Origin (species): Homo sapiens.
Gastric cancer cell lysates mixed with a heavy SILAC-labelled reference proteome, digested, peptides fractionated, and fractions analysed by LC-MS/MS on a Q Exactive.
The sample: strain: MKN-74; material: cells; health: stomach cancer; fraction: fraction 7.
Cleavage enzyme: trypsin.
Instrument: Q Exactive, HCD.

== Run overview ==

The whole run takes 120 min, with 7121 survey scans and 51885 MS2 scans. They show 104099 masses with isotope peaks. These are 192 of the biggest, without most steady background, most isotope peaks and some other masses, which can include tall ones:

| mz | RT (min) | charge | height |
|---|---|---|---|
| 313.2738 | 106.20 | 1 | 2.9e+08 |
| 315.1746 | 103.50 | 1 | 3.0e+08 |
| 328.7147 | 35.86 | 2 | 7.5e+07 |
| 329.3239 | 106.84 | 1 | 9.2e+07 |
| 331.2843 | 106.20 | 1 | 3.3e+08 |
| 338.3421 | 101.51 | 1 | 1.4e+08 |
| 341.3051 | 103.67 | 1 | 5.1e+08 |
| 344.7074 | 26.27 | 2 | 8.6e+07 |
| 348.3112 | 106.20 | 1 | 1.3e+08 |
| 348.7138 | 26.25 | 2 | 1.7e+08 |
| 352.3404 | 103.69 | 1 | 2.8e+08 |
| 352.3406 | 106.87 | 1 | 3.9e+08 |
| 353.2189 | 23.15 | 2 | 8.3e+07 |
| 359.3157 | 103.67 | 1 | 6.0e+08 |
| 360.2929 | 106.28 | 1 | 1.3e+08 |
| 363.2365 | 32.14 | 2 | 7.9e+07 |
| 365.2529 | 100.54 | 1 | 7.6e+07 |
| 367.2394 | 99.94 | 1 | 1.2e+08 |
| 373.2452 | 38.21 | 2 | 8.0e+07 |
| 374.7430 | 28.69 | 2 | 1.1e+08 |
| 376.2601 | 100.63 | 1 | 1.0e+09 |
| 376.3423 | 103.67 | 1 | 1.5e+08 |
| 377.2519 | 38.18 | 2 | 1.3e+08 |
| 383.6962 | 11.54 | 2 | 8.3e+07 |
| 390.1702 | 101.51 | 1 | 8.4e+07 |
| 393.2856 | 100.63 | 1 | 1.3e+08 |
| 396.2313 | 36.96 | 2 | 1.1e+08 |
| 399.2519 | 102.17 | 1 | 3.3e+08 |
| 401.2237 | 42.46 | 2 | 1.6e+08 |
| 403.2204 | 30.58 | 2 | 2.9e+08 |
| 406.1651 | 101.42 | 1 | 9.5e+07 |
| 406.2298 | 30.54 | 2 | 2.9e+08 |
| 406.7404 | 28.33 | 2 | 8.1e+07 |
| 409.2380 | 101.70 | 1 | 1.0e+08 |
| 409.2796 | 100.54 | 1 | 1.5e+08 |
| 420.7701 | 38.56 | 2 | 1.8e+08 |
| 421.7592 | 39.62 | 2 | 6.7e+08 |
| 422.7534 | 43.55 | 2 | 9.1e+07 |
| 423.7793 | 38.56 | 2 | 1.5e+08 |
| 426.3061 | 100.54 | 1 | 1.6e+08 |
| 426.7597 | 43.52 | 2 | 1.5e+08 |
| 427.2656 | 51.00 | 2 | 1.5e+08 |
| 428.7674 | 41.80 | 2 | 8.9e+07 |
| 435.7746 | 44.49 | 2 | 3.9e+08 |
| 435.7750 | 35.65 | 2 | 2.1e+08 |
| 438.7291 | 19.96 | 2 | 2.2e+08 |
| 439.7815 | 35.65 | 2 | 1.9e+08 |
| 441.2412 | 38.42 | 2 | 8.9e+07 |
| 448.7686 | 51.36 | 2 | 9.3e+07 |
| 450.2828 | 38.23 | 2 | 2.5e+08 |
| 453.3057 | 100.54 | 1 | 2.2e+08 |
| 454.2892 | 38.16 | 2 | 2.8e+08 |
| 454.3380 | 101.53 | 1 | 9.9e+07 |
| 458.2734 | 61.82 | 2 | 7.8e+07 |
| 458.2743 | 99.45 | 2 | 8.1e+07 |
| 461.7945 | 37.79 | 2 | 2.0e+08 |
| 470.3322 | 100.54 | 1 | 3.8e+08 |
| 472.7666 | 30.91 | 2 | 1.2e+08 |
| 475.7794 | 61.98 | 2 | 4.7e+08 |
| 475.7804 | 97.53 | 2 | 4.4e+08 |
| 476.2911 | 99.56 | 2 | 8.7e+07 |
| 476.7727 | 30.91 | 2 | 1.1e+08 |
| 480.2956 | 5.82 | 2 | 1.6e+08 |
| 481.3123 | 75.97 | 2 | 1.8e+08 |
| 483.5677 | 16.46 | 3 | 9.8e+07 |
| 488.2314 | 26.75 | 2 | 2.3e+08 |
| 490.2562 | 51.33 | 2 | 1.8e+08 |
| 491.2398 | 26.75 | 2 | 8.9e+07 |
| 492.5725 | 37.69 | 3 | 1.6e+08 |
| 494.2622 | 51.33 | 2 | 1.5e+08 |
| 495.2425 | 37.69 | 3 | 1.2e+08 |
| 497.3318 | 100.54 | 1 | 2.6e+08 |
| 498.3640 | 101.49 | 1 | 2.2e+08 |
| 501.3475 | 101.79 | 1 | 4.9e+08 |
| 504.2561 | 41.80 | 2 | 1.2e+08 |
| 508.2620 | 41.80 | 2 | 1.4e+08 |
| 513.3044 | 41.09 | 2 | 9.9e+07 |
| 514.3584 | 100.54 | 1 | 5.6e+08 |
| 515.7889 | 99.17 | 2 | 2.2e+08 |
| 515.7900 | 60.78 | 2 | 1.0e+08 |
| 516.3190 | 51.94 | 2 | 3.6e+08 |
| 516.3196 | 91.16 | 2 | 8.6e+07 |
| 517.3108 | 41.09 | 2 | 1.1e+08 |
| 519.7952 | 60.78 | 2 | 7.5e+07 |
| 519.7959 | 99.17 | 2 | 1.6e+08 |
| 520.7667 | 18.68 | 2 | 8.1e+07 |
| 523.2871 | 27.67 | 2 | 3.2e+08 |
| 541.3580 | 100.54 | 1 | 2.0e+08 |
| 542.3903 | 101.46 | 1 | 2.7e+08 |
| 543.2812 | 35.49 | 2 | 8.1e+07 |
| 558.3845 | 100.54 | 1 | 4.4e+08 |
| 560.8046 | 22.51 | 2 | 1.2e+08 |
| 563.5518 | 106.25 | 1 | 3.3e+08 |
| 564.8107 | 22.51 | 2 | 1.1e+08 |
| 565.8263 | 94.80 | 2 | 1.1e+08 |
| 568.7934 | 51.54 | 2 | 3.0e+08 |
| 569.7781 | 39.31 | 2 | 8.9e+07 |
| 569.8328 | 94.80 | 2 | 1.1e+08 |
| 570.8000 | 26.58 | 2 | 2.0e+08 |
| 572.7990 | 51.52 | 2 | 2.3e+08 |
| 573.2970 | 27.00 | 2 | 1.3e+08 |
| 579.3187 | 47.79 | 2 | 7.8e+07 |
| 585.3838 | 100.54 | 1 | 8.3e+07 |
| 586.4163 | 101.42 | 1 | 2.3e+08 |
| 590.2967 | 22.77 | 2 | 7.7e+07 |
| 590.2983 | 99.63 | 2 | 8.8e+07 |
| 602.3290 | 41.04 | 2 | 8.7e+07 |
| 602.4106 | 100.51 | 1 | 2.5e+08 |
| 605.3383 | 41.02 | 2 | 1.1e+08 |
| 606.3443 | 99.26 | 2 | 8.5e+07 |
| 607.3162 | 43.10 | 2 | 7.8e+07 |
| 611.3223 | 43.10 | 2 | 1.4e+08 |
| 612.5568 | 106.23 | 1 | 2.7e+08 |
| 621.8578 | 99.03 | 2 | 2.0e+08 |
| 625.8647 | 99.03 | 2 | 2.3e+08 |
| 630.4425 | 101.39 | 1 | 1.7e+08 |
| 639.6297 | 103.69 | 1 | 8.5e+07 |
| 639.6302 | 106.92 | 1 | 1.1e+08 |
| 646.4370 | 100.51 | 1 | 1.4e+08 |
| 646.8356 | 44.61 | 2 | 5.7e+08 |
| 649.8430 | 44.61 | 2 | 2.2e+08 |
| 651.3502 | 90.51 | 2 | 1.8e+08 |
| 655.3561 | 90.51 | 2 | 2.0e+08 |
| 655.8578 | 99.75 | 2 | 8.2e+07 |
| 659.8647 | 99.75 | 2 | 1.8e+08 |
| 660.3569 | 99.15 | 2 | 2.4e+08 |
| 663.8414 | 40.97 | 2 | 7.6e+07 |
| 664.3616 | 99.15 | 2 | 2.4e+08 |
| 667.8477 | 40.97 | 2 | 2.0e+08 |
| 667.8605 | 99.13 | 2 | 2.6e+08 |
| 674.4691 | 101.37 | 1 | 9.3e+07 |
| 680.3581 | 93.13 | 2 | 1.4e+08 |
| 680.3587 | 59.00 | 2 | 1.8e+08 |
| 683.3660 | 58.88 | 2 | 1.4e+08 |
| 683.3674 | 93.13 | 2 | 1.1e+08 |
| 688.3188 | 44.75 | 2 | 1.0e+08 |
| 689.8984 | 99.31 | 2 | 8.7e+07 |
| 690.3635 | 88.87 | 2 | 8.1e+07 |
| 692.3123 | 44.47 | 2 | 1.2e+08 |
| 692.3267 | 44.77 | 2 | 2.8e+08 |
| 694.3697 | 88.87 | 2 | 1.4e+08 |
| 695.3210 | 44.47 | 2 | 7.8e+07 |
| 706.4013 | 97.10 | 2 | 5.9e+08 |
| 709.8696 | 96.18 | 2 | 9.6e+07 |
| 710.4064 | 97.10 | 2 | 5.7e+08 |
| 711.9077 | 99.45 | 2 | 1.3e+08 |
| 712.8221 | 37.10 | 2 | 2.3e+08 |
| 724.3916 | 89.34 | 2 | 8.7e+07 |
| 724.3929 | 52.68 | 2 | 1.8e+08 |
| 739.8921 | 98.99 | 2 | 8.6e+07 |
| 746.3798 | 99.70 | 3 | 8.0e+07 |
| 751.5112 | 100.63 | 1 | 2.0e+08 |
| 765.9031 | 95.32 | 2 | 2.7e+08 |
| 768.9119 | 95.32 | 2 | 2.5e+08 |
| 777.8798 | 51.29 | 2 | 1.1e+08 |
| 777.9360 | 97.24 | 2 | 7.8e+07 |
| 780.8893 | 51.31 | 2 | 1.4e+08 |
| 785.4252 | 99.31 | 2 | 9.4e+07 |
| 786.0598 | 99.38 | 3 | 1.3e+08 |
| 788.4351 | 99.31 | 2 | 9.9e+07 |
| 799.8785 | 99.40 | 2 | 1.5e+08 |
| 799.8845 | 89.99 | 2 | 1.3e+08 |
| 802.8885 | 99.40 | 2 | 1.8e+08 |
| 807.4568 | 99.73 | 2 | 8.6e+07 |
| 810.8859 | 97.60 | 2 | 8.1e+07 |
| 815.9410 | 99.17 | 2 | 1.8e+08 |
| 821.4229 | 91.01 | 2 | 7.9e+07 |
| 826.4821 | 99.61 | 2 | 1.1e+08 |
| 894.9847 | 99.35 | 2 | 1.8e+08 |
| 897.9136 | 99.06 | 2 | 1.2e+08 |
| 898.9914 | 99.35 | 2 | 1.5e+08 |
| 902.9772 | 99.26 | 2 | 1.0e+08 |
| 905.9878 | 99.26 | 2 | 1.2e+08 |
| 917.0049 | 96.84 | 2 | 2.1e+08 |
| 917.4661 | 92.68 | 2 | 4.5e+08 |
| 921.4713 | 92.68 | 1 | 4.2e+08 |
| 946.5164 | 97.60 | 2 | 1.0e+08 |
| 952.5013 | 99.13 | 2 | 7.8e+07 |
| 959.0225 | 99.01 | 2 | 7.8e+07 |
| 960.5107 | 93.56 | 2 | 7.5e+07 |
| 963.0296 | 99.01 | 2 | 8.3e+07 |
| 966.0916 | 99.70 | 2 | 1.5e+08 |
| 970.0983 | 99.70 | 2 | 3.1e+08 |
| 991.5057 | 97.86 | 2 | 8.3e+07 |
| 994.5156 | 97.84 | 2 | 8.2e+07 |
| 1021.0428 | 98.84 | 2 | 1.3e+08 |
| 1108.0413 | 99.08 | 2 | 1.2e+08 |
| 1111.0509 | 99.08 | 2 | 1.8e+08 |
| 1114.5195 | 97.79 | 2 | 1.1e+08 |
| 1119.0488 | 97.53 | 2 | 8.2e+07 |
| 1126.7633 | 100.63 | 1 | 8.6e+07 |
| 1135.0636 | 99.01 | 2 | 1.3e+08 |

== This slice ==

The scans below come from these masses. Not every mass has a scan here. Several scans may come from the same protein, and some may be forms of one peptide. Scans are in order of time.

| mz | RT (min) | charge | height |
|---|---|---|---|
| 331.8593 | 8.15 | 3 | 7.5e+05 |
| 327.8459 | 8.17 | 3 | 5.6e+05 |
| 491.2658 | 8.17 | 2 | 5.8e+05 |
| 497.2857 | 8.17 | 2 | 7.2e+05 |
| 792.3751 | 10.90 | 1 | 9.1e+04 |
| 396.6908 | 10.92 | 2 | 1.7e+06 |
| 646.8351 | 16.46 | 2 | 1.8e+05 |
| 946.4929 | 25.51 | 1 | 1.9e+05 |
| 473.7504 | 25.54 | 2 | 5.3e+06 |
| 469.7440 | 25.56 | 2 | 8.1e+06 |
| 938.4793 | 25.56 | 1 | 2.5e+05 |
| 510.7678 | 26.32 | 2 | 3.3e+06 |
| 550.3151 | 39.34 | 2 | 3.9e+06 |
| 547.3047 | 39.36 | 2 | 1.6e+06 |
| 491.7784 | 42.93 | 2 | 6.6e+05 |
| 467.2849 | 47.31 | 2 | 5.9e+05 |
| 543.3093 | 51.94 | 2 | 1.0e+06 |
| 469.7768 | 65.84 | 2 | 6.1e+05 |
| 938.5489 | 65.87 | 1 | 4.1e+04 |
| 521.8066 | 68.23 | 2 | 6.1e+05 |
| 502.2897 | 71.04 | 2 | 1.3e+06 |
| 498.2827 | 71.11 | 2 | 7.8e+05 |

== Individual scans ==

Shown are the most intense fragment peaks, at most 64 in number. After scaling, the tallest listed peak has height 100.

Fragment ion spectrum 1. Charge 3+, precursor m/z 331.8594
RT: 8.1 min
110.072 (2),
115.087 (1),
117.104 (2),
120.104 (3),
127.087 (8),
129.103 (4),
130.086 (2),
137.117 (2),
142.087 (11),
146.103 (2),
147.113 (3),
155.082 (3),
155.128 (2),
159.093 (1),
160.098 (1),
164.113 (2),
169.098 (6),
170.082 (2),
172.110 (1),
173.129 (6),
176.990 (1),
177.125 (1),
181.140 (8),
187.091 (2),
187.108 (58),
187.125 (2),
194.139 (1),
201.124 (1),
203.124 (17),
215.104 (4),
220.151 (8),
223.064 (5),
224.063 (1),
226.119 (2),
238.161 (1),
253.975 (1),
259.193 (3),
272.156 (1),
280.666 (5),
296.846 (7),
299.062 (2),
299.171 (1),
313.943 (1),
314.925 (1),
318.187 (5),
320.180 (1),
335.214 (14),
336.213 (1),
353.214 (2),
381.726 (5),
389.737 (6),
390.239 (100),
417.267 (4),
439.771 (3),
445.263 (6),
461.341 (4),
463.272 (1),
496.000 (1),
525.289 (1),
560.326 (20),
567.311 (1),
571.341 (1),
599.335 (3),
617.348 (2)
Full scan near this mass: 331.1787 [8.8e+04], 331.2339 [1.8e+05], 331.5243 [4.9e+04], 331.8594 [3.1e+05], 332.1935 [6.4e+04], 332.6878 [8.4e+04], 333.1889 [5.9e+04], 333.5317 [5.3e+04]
Fragment matches: 181.140 y1; 238.161 y2; 335.214 y3; 463.272 y4; 560.326 y5; 280.666 y5^2+; 390.239 y7^2+; 439.771 y8^2+; 215.104 b2; 164.113 y1-NH3; 220.151 y2-H2O; 318.187 y3-NH3; 445.263 y4-H2O; 272.156 y5-NH3^2+; 353.214 y6-NH3^2+; 381.726 y7-NH3^2+; 187.108 a2; 127.087 internal-PG-CO; 155.082 internal-PG; 226.119 internal-PQ
Likeliest peptide: DVGR(+6)PQPGR(+6) (99%)
From: Transgelin-2 (TAGLN2, P37802)

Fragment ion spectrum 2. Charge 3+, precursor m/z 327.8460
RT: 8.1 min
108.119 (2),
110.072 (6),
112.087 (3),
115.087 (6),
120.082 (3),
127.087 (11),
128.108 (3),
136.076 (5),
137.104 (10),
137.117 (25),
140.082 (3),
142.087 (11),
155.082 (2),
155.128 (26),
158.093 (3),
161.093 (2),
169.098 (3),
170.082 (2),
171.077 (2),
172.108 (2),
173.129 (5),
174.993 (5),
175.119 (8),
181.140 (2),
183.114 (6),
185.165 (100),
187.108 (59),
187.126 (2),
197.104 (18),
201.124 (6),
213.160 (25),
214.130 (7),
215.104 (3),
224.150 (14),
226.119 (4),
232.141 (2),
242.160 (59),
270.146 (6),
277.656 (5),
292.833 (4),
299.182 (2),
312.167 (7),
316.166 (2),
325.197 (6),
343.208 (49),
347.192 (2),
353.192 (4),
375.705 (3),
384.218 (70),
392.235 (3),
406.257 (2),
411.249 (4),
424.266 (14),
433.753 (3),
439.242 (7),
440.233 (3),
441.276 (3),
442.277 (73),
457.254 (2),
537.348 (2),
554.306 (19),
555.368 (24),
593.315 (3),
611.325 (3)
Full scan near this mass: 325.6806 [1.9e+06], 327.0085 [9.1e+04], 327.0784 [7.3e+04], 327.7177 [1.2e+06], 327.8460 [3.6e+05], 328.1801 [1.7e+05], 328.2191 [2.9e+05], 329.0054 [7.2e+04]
Against scan 1, this peptide measures about 12.04 Da lighter. Recurring here: that scan's b2. Shifted by that mass, divided by the ion's charge: that scan's y7^2+ to 384.218, y8^2+ to 433.753.
Fragment matches: 175.119 y1; 232.141 y2; 457.254 y4; 554.306 y5; 277.656 y5^2+; 384.218 y7^2+; 433.753 y8^2+; 215.104 b2; 158.093 y1-NH3; 214.130 y2-H2O; 312.167 y3-NH3; 439.242 y4-H2O; 347.192 y6-NH3^2+; 187.108 a2; 112.087 R-NH3 immonium
Likeliest peptide: DVGRPQPGR (99%)
From: Transgelin-2 (TAGLN2, P37802)

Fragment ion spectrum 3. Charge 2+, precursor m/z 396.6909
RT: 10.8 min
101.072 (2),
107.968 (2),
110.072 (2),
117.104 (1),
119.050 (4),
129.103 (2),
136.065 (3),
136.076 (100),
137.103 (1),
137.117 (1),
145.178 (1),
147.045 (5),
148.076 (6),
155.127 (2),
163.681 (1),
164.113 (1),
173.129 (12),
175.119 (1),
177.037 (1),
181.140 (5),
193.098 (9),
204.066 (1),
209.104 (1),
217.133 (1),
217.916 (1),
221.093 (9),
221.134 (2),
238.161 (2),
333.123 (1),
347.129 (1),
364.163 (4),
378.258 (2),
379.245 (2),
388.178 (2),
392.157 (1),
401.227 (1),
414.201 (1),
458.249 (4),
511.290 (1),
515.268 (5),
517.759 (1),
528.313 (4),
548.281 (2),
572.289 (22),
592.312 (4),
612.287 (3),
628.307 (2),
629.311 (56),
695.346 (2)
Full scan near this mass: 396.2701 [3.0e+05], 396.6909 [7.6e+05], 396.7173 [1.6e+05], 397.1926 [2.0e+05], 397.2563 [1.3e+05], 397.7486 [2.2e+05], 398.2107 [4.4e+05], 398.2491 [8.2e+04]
Fragment matches: 181.140 y1; 238.161 y2; 401.227 y3; 458.249 y4; 515.268 y5; 572.289 y6; 629.311 y7; 221.093 b2; 392.157 b5; 164.113 y1-NH3; 221.134 y2-NH3; 612.287 y7-NH3; 193.098 a2; 364.163 a5; 388.178 precursor-NH3^2+; 136.076 Y immonium
Likeliest peptide: YGGGGYGR(+6) (99%)
From: Serine/arginine-rich splicing factor 2 (SRSF2, Q01130)

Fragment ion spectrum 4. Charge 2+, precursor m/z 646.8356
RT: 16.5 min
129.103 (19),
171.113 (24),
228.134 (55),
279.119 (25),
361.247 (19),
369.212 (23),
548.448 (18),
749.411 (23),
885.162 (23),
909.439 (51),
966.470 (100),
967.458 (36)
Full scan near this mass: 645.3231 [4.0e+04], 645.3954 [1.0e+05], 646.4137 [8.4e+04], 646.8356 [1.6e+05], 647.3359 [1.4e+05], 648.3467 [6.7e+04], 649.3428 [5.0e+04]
Fragment matches: 909.439 y10; 966.470 y11; 171.113 b2; 228.134 b3
Likeliest peptide: AVGVGPGSSAGSNAR(+6) (90%)
From: Tight junction protein ZO-3 (TJP3, O95049)

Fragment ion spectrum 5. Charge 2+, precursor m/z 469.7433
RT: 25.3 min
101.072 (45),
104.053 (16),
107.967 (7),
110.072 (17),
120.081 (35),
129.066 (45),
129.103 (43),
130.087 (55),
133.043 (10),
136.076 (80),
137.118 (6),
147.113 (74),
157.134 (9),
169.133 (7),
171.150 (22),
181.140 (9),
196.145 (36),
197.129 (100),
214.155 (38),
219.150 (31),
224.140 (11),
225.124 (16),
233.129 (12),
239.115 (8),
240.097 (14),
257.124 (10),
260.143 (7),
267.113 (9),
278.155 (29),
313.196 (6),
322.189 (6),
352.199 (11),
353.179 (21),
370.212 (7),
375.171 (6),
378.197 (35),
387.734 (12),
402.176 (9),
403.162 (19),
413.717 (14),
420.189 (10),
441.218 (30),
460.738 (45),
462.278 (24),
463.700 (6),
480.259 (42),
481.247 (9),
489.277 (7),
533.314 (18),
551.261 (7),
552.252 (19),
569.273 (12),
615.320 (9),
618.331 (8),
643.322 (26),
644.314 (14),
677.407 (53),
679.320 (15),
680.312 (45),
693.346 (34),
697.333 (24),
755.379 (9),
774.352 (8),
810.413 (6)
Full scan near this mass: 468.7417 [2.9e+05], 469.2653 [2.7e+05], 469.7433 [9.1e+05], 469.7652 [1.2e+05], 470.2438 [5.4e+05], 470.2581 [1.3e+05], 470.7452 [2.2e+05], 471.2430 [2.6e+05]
Fragment matches: 147.113 y1; 278.155 y2; 441.218 y3; 569.273 y4; 697.333 y5; 810.413 y6; 370.212 b3; 129.103 y1-H2O; 130.087 y1-NH3; 260.143 y2-H2O; 552.252 y4-NH3; 680.312 y5-NH3; 224.140 b2-H2O; 225.124 b2-NH3; 352.199 b3-H2O; 353.179 b3-NH3; 480.259 b4-H2O; 481.247 b4-NH3; 643.322 b5-H2O; 644.314 b5-NH3; 774.352 b6-H2O; 101.072 a1; 214.155 a2; 460.738 precursor-H2O^2+; 257.124 internal-QQ; 420.189 internal-QQY; 104.053 M immonium; 136.076 Y immonium
Likeliest peptide: QIQQYMK (99%)
From: Heat shock 70 kDa protein 4 (HSPA4, P34932)

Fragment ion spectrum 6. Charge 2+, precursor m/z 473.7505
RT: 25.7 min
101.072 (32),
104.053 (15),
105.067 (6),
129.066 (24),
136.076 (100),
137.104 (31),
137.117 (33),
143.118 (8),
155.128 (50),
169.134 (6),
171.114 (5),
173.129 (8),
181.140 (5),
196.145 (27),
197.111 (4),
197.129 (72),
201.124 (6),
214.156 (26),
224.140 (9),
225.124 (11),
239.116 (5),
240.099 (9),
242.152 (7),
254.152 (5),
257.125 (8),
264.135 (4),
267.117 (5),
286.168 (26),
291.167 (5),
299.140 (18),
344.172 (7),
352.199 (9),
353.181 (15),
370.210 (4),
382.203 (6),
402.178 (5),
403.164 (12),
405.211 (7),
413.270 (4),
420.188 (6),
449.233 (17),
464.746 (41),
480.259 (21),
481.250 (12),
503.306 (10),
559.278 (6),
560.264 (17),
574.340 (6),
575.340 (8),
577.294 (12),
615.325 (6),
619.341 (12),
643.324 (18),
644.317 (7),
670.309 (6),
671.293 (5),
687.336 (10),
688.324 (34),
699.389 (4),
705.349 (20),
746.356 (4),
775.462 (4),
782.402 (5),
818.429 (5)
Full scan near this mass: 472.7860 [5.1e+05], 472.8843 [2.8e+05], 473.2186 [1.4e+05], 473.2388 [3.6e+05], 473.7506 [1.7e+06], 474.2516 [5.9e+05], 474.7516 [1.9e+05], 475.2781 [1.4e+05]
Against scan 5, this peptide measures about 8.01 Da heavier. Shared peaks include that scan's b3. Shifted by that mass: that scan's y1 to 155.128, y2 to 286.168, y3 to 449.233, y4 to 577.294, y5 to 705.349.
Fragment matches: 155.128 y1; 286.168 y2; 449.233 y3; 577.294 y4; 705.349 y5; 353.181 y5^2+; 818.429 y6; 242.152 b2; 370.210 b3; 137.117 y1-H2O; 559.278 y4-H2O; 560.264 y4-NH3; 688.324 y5-NH3; 224.140 b2-H2O; 225.124 b2-NH3; 352.199 b3-H2O; 480.259 b4-H2O; 643.324 b5-H2O; 101.072 a1; 214.156 a2; 464.746 precursor-H2O^2+; 257.125 internal-QQ; 420.188 internal-QQY; 104.053 M immonium; 136.076 Y immonium
Likeliest peptide: QIQQYMK(+8) (99%)
From: Heat shock 70 kDa protein 4 (HSPA4, P34932)

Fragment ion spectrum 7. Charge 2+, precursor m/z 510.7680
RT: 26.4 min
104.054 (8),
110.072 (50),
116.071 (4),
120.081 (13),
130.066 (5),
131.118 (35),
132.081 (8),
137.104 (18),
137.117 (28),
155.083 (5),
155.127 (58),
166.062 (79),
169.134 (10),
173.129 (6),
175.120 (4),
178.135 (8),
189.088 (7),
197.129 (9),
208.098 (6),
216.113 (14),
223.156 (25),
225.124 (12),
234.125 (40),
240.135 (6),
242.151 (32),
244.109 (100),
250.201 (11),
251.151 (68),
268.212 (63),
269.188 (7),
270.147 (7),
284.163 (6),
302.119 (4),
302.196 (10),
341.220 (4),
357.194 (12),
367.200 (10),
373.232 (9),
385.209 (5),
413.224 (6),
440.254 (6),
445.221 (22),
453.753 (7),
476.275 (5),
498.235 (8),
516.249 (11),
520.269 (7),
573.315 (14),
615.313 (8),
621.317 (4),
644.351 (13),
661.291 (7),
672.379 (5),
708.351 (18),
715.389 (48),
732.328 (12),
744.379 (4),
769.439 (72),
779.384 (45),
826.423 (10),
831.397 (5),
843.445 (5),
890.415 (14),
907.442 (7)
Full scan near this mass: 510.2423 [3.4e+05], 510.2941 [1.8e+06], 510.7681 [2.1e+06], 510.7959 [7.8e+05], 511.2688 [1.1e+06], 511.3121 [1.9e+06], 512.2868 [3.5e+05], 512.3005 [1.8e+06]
Fragment matches: 155.127 y1; 302.196 y2; 373.232 y3; 520.269 y4; 621.317 y5; 708.351 y6; 779.384 y7; 907.442 y8; 242.151 b2; 137.117 y1-H2O; 644.351 y6-CH4SO; 715.389 y7-CH4SO; 843.445 y8-CH4SO; 890.415 y8-NH3; 445.221 y8-H2O^2+; 225.124 b2-NH3; 104.054 M immonium; 120.081 F immonium
Likeliest peptide: IQASTM(ox)AFK(+8) (99%)
From: Transgelin-2 (TAGLN2, P37802)

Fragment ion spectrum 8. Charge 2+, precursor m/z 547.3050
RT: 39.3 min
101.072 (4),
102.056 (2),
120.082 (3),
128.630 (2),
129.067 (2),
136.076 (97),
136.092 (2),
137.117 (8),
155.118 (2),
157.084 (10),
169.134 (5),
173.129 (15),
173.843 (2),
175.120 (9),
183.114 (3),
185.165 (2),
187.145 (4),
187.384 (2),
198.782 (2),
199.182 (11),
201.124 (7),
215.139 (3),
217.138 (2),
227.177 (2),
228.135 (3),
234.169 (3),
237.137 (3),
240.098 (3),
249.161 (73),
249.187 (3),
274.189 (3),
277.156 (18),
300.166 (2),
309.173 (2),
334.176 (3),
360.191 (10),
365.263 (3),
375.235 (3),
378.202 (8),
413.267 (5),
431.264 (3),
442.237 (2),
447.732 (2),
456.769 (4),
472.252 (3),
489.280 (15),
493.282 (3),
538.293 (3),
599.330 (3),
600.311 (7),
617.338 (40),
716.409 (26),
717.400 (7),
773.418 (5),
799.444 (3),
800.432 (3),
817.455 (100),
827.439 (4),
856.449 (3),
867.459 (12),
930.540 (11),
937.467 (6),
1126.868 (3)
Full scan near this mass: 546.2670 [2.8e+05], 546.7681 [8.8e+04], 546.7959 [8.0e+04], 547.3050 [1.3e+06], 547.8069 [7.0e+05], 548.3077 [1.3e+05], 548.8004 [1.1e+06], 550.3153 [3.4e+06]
Fragment matches: 175.120 y1; 274.189 y2; 375.235 y3; 489.280 y4; 617.338 y5; 309.173 y5^2+; 716.409 y6; 817.455 y7; 930.540 y8; 277.156 b2; 378.202 b3; 472.252 y4-NH3; 599.330 y5-H2O; 600.311 y5-NH3; 300.166 y5-H2O^2+; 799.444 y7-H2O; 800.432 y7-NH3; 456.769 y8-H2O^2+; 360.191 b3-H2O; 249.161 a2; 173.129 internal-TV-CO; 183.114 internal-TV-H2O; 187.145 internal-LT-CO; 201.124 internal-TV; 215.139 internal-LT; 228.135 internal-VQ; 101.072 Q immonium; 136.076 Y immonium
Likeliest peptide: YLTVQNTVR (99%)
From: Acyl-coenzyme A thioesterase 9, mitochondrial (ACOT9, Q9Y305)

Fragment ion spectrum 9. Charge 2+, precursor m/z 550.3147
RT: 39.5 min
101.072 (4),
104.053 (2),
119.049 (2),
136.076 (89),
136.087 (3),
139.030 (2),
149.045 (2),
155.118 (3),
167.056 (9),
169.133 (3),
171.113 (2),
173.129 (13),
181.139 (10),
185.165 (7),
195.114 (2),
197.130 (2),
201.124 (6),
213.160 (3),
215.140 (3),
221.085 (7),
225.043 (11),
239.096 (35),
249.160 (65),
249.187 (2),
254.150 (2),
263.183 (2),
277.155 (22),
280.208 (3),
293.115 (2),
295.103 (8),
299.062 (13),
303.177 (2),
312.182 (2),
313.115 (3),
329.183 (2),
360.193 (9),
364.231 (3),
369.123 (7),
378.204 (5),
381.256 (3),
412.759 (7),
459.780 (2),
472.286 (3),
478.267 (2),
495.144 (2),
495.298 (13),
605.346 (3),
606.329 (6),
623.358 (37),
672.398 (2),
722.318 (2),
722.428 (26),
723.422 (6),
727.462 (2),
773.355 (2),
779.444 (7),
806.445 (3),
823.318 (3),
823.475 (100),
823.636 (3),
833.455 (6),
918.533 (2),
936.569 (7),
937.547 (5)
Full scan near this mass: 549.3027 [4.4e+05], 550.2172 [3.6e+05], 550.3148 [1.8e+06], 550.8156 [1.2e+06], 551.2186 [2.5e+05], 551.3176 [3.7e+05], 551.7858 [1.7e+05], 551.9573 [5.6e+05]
Against scan 8, the neutral mass is about 6.02 Da heavier. The peaks in common include that scan's b2 and b3. Moved by the same mass: scan 8's y1 to 181.139, y2 to 280.208, y3 to 381.256, y4 to 495.298, y5 to 623.358.
Fragment matches: 181.139 y1; 280.208 y2; 381.256 y3; 495.298 y4; 623.358 y5; 312.182 y5^2+; 722.428 y6; 823.475 y7; 277.155 b2; 378.204 b3; 263.183 y2-NH3; 364.231 y3-NH3; 605.346 y5-H2O; 606.329 y5-NH3; 303.177 y5-H2O^2+; 806.445 y7-NH3; 459.780 y8-H2O^2+; 360.193 b3-H2O; 249.160 a2; 173.129 internal-TV-CO; 197.130 internal-LT-H2O; 201.124 internal-TV; 215.140 internal-LT; 329.183 internal-TVQ; 101.072 Q immonium; 136.076 Y immonium
Likeliest peptide: YLTVQNTVR(+6) (99%)
From: Acyl-coenzyme A thioesterase 9, mitochondrial (ACOT9, Q9Y305)

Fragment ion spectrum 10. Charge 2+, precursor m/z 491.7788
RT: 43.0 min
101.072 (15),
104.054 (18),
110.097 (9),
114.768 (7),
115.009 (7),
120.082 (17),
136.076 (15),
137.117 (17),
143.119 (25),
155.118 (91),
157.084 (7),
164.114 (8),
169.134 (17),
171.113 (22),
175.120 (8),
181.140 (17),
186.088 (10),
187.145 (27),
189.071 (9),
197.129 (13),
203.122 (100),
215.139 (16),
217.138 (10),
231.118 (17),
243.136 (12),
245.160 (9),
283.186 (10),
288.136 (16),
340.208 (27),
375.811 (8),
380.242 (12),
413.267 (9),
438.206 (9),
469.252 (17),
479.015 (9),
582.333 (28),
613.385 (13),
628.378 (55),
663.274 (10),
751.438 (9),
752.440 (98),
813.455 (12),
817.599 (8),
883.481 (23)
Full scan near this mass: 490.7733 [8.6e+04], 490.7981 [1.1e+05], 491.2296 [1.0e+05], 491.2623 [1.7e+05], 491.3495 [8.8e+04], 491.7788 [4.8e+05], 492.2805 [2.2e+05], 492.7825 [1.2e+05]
Fragment matches: 283.186 y2; 340.208 y3; 469.252 y4; 582.333 y5; 752.440 y7; 883.481 y8; 231.118 b2; 288.136 b3; 137.117 y1-H2O; 203.122 a2; 101.072 Q immonium; 104.054 M immonium
Likeliest peptide: VMGLIEGQK(+8) (99%)
From: Aldehyde dehydrogenase, dimeric NADP-preferring (ALDH3A1, P30838)

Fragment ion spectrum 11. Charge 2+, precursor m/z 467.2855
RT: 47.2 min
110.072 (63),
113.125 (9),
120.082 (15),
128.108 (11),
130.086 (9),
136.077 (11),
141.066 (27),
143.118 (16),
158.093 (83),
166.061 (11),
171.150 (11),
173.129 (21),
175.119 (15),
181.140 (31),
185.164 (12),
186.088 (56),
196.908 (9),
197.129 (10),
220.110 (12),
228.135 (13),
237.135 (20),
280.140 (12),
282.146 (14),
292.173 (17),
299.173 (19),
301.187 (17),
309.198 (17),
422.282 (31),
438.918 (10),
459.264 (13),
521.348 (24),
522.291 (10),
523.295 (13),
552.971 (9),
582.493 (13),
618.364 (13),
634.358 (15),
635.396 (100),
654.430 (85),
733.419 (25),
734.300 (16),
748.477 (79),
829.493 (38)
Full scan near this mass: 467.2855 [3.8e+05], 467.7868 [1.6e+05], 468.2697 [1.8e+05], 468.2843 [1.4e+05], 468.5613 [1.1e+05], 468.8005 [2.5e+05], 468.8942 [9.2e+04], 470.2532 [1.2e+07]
Fragment matches: 181.140 y1; 309.198 y2; 422.282 y3; 521.348 y4; 635.396 y5; 748.477 y6; 186.088 b2; 299.173 b3; 292.173 y2-NH3; 618.364 y5-NH3; 282.146 b3-NH3; 158.093 a2; 228.135 internal-LN
Likeliest peptide: NALNVLQR(+6) (99%)
From: Exocyst complex component 2 (EXOC2, Q96KP1)

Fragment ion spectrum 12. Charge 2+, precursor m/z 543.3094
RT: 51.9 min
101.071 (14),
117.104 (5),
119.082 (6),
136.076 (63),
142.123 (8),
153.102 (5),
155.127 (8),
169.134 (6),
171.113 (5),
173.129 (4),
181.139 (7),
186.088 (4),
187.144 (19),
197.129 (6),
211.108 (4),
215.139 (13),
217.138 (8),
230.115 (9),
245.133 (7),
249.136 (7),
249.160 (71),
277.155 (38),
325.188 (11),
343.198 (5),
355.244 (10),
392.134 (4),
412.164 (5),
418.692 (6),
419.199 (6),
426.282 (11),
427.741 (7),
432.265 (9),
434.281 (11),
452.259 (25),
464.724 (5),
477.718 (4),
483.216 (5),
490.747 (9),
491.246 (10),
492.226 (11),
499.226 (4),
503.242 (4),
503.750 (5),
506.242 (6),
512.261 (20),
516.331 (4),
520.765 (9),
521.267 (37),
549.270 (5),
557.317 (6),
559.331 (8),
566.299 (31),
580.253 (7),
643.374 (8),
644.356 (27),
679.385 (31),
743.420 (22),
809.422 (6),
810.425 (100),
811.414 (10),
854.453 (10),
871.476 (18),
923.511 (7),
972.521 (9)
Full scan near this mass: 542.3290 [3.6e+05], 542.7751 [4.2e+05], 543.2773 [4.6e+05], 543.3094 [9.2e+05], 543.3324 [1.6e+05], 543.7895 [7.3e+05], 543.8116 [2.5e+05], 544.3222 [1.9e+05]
Fragment matches: 155.127 y1; 355.244 y3; 426.282 y4; 557.317 y5; 644.356 y6; 743.420 y7; 871.476 y8; 972.521 y9; 215.139 b2; 343.198 b3; 854.453 y8-NH3; 197.129 b2-H2O; 325.188 b3-H2O; 187.144 a2; 101.071 Q immonium
Likeliest peptide: ITQVSMASLK(+8) (99%)
From: Exocyst complex component 2 (EXOC2, Q96KP1)

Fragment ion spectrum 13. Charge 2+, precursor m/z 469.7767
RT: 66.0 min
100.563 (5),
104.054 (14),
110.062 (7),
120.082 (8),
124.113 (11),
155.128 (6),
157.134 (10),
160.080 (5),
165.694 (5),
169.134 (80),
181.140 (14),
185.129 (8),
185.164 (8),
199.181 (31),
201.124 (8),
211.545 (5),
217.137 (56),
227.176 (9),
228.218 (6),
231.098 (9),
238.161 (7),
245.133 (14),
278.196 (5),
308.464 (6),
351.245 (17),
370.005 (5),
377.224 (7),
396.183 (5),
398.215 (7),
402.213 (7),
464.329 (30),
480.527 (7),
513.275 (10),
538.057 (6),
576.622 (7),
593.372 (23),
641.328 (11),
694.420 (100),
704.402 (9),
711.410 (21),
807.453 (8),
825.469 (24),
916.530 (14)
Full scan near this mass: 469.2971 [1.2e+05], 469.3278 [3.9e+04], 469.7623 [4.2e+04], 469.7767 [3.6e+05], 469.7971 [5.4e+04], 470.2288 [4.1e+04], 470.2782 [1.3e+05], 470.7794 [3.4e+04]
Fragment matches: 181.140 y1; 238.161 y2; 351.245 y3; 464.329 y4; 593.372 y5; 694.420 y6; 825.469 y7; 245.133 b2; 807.453 y7-H2O; 217.137 a2; 199.181 internal-IL-CO; 227.176 internal-IL; 231.098 internal-TE; 104.054 M immonium
Likeliest peptide: LMTEILGR(+6) (99%)
From: Cleavage and polyadenylation specificity factor subunit 5 (NUDT21, O43809)

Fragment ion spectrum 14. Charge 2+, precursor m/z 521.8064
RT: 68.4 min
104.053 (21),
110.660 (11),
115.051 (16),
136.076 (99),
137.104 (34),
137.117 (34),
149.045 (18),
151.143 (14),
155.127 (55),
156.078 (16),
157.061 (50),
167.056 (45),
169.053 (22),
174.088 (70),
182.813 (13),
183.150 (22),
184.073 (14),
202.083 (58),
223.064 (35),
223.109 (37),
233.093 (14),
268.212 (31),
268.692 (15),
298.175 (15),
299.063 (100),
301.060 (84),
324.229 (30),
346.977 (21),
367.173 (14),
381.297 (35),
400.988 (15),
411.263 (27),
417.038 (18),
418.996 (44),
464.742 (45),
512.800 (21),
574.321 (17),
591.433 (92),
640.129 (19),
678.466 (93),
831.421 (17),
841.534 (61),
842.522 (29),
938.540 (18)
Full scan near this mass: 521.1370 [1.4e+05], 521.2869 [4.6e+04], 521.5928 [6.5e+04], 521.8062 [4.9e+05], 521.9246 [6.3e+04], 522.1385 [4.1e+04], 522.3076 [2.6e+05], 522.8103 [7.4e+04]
Fragment matches: 155.127 y1; 268.212 y2; 381.297 y3; 591.433 y5; 678.466 y6; 841.534 y7; 202.083 b2; 137.117 y1-H2O; 184.073 b2-H2O; 174.088 a2; 512.800 precursor-H2O^2+; 298.175 internal-SPL; 324.229 internal-PLL; 411.263 internal-SPLL; 136.076 Y immonium
Likeliest peptide: NSYSPLLLK(+8) (99%)
From: NPC intracellular cholesterol transporter 1 (NPC1, O15118)

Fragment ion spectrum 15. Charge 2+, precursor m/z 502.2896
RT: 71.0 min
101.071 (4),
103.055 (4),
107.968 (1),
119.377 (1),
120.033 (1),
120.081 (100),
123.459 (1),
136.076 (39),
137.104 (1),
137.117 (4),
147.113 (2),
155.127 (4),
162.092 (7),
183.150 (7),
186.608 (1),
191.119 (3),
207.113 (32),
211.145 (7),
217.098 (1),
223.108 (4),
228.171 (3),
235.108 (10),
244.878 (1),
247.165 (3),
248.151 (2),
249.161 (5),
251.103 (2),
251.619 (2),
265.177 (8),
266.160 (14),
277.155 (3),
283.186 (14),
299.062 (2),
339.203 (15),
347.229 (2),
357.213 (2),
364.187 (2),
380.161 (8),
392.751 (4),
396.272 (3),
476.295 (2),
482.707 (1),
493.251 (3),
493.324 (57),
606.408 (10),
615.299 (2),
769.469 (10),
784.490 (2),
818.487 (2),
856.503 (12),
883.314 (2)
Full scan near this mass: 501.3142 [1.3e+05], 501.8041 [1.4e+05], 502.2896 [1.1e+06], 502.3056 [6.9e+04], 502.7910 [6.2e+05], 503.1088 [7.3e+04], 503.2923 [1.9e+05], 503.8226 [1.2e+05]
Fragment matches: 155.127 y1; 283.186 y2; 396.272 y3; 493.324 y4; 247.165 y4^2+; 606.408 y5; 769.469 y6; 856.503 y7; 235.108 b2; 137.117 y1-H2O; 265.177 y2-H2O; 266.160 y2-NH3; 476.295 y4-NH3; 217.098 b2-H2O; 380.161 b3-H2O; 493.251 b4-H2O; 207.113 a2; 183.150 internal-LP-CO; 211.145 internal-LP; 223.108 internal-SY-CO; 249.161 internal-YL-CO; 251.103 internal-SY; 277.155 internal-YL; 339.203 internal-PIQ; 364.187 internal-SYL; 101.071 Q immonium; 120.081 F immonium; 136.076 Y immonium
Likeliest peptide: FSYLPIQK(+8) (99%)
From: Integrin alpha-6 (ITGA6, P23229)

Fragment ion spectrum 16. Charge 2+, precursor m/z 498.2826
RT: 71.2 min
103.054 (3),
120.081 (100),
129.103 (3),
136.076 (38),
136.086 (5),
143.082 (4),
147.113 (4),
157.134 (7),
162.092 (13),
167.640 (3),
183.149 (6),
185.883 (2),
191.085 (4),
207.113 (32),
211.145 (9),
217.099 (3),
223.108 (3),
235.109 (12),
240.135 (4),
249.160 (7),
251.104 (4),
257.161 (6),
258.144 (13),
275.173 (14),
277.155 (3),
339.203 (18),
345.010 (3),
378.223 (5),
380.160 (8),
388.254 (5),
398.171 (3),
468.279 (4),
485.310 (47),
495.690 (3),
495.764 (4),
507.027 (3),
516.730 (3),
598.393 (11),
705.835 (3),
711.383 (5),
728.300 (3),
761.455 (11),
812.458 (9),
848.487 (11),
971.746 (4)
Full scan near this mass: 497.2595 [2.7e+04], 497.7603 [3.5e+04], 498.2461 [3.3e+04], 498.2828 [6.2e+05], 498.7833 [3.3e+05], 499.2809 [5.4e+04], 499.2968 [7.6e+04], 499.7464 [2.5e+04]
Compared with scan 15, this peptide measures about 8.01 Da lighter. Recurring here: that scan's b2. Shifted by that mass: that scan's y1 to 147.113, y2 to 275.173, y3 to 388.254, y4 to 485.310, y5 to 598.393.
Fragment matches: 147.113 y1; 275.173 y2; 388.254 y3; 485.310 y4; 598.393 y5; 761.455 y6; 848.487 y7; 235.109 b2; 398.171 b3; 129.103 y1-H2O; 257.161 y2-H2O; 258.144 y2-NH3; 468.279 y4-NH3; 217.099 b2-H2O; 380.160 b3-H2O; 207.113 a2; 183.149 internal-LP-CO; 211.145 internal-LP; 223.108 internal-SY-CO; 249.160 internal-YL-CO; 251.104 internal-SY; 277.155 internal-YL; 339.203 internal-PIQ; 120.081 F immonium; 136.076 Y immonium
Likeliest peptide: FSYLPIQK (99%)
From: Integrin alpha-6 (ITGA6, P23229)

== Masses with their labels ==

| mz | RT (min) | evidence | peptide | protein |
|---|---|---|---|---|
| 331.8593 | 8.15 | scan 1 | DVGR(+6)PQPGR(+6) | TAGLN2 |
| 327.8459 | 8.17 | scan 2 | DVGRPQPGR | TAGLN2 |
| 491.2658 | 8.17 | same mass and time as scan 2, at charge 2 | DVGRPQPGR | TAGLN2 |
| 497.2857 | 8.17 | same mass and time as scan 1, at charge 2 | DVGR(+6)PQPGR(+6) | TAGLN2 |
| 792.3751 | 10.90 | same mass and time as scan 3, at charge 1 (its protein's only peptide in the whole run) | YGGGGYGR(+6) | SRSF2 (rests on one peptide) |
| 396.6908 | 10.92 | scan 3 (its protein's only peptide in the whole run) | YGGGGYGR(+6) | SRSF2 (rests on one peptide) |
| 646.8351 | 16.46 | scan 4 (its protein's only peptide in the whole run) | AVGVGPGSSAGSNAR(+6) | TJP3 (rests on one peptide) |
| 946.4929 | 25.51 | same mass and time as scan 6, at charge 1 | QIQQYMK(+8) | HSPA4 |
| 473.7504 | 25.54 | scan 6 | QIQQYMK(+8) | HSPA4 |
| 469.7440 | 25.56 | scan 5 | QIQQYMK | HSPA4 |
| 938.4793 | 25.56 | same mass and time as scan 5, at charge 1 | QIQQYMK | HSPA4 |
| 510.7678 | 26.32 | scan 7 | IQASTM(ox)AFK(+8) | TAGLN2 |
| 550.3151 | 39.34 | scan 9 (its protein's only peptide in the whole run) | YLTVQNTVR(+6) | ACOT9 (rests on one peptide) |
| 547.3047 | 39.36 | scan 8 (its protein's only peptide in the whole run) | YLTVQNTVR | ACOT9 (rests on one peptide) |
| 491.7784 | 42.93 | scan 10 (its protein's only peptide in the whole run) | VMGLIEGQK(+8) | ALDH3A1 (rests on one peptide) |
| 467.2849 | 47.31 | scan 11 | NALNVLQR(+6) | EXOC2 |
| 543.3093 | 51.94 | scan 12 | ITQVSMASLK(+8) | EXOC2 |
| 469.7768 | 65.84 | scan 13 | LMTEILGR(+6) | NUDT21 |
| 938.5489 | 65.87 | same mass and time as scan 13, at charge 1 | LMTEILGR(+6) | NUDT21 |
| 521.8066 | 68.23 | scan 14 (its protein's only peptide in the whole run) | NSYSPLLLK(+8) | NPC1 (rests on one peptide) |
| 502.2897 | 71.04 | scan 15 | FSYLPIQK(+8) | ITGA6 |
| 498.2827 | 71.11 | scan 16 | FSYLPIQK | ITGA6 |

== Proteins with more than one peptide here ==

- Scans 1, 2 and 7: 2 peptides of Transgelin-2 (TAGLN2, P37802). These scans cover residues 41-49 and 80-88 of its 199 residues.
- Scans 11 and 12: 2 peptides of Exocyst complex component 2 (EXOC2, Q96KP1). These scans cover residues 272-279 and 744-753 of its 924 residues.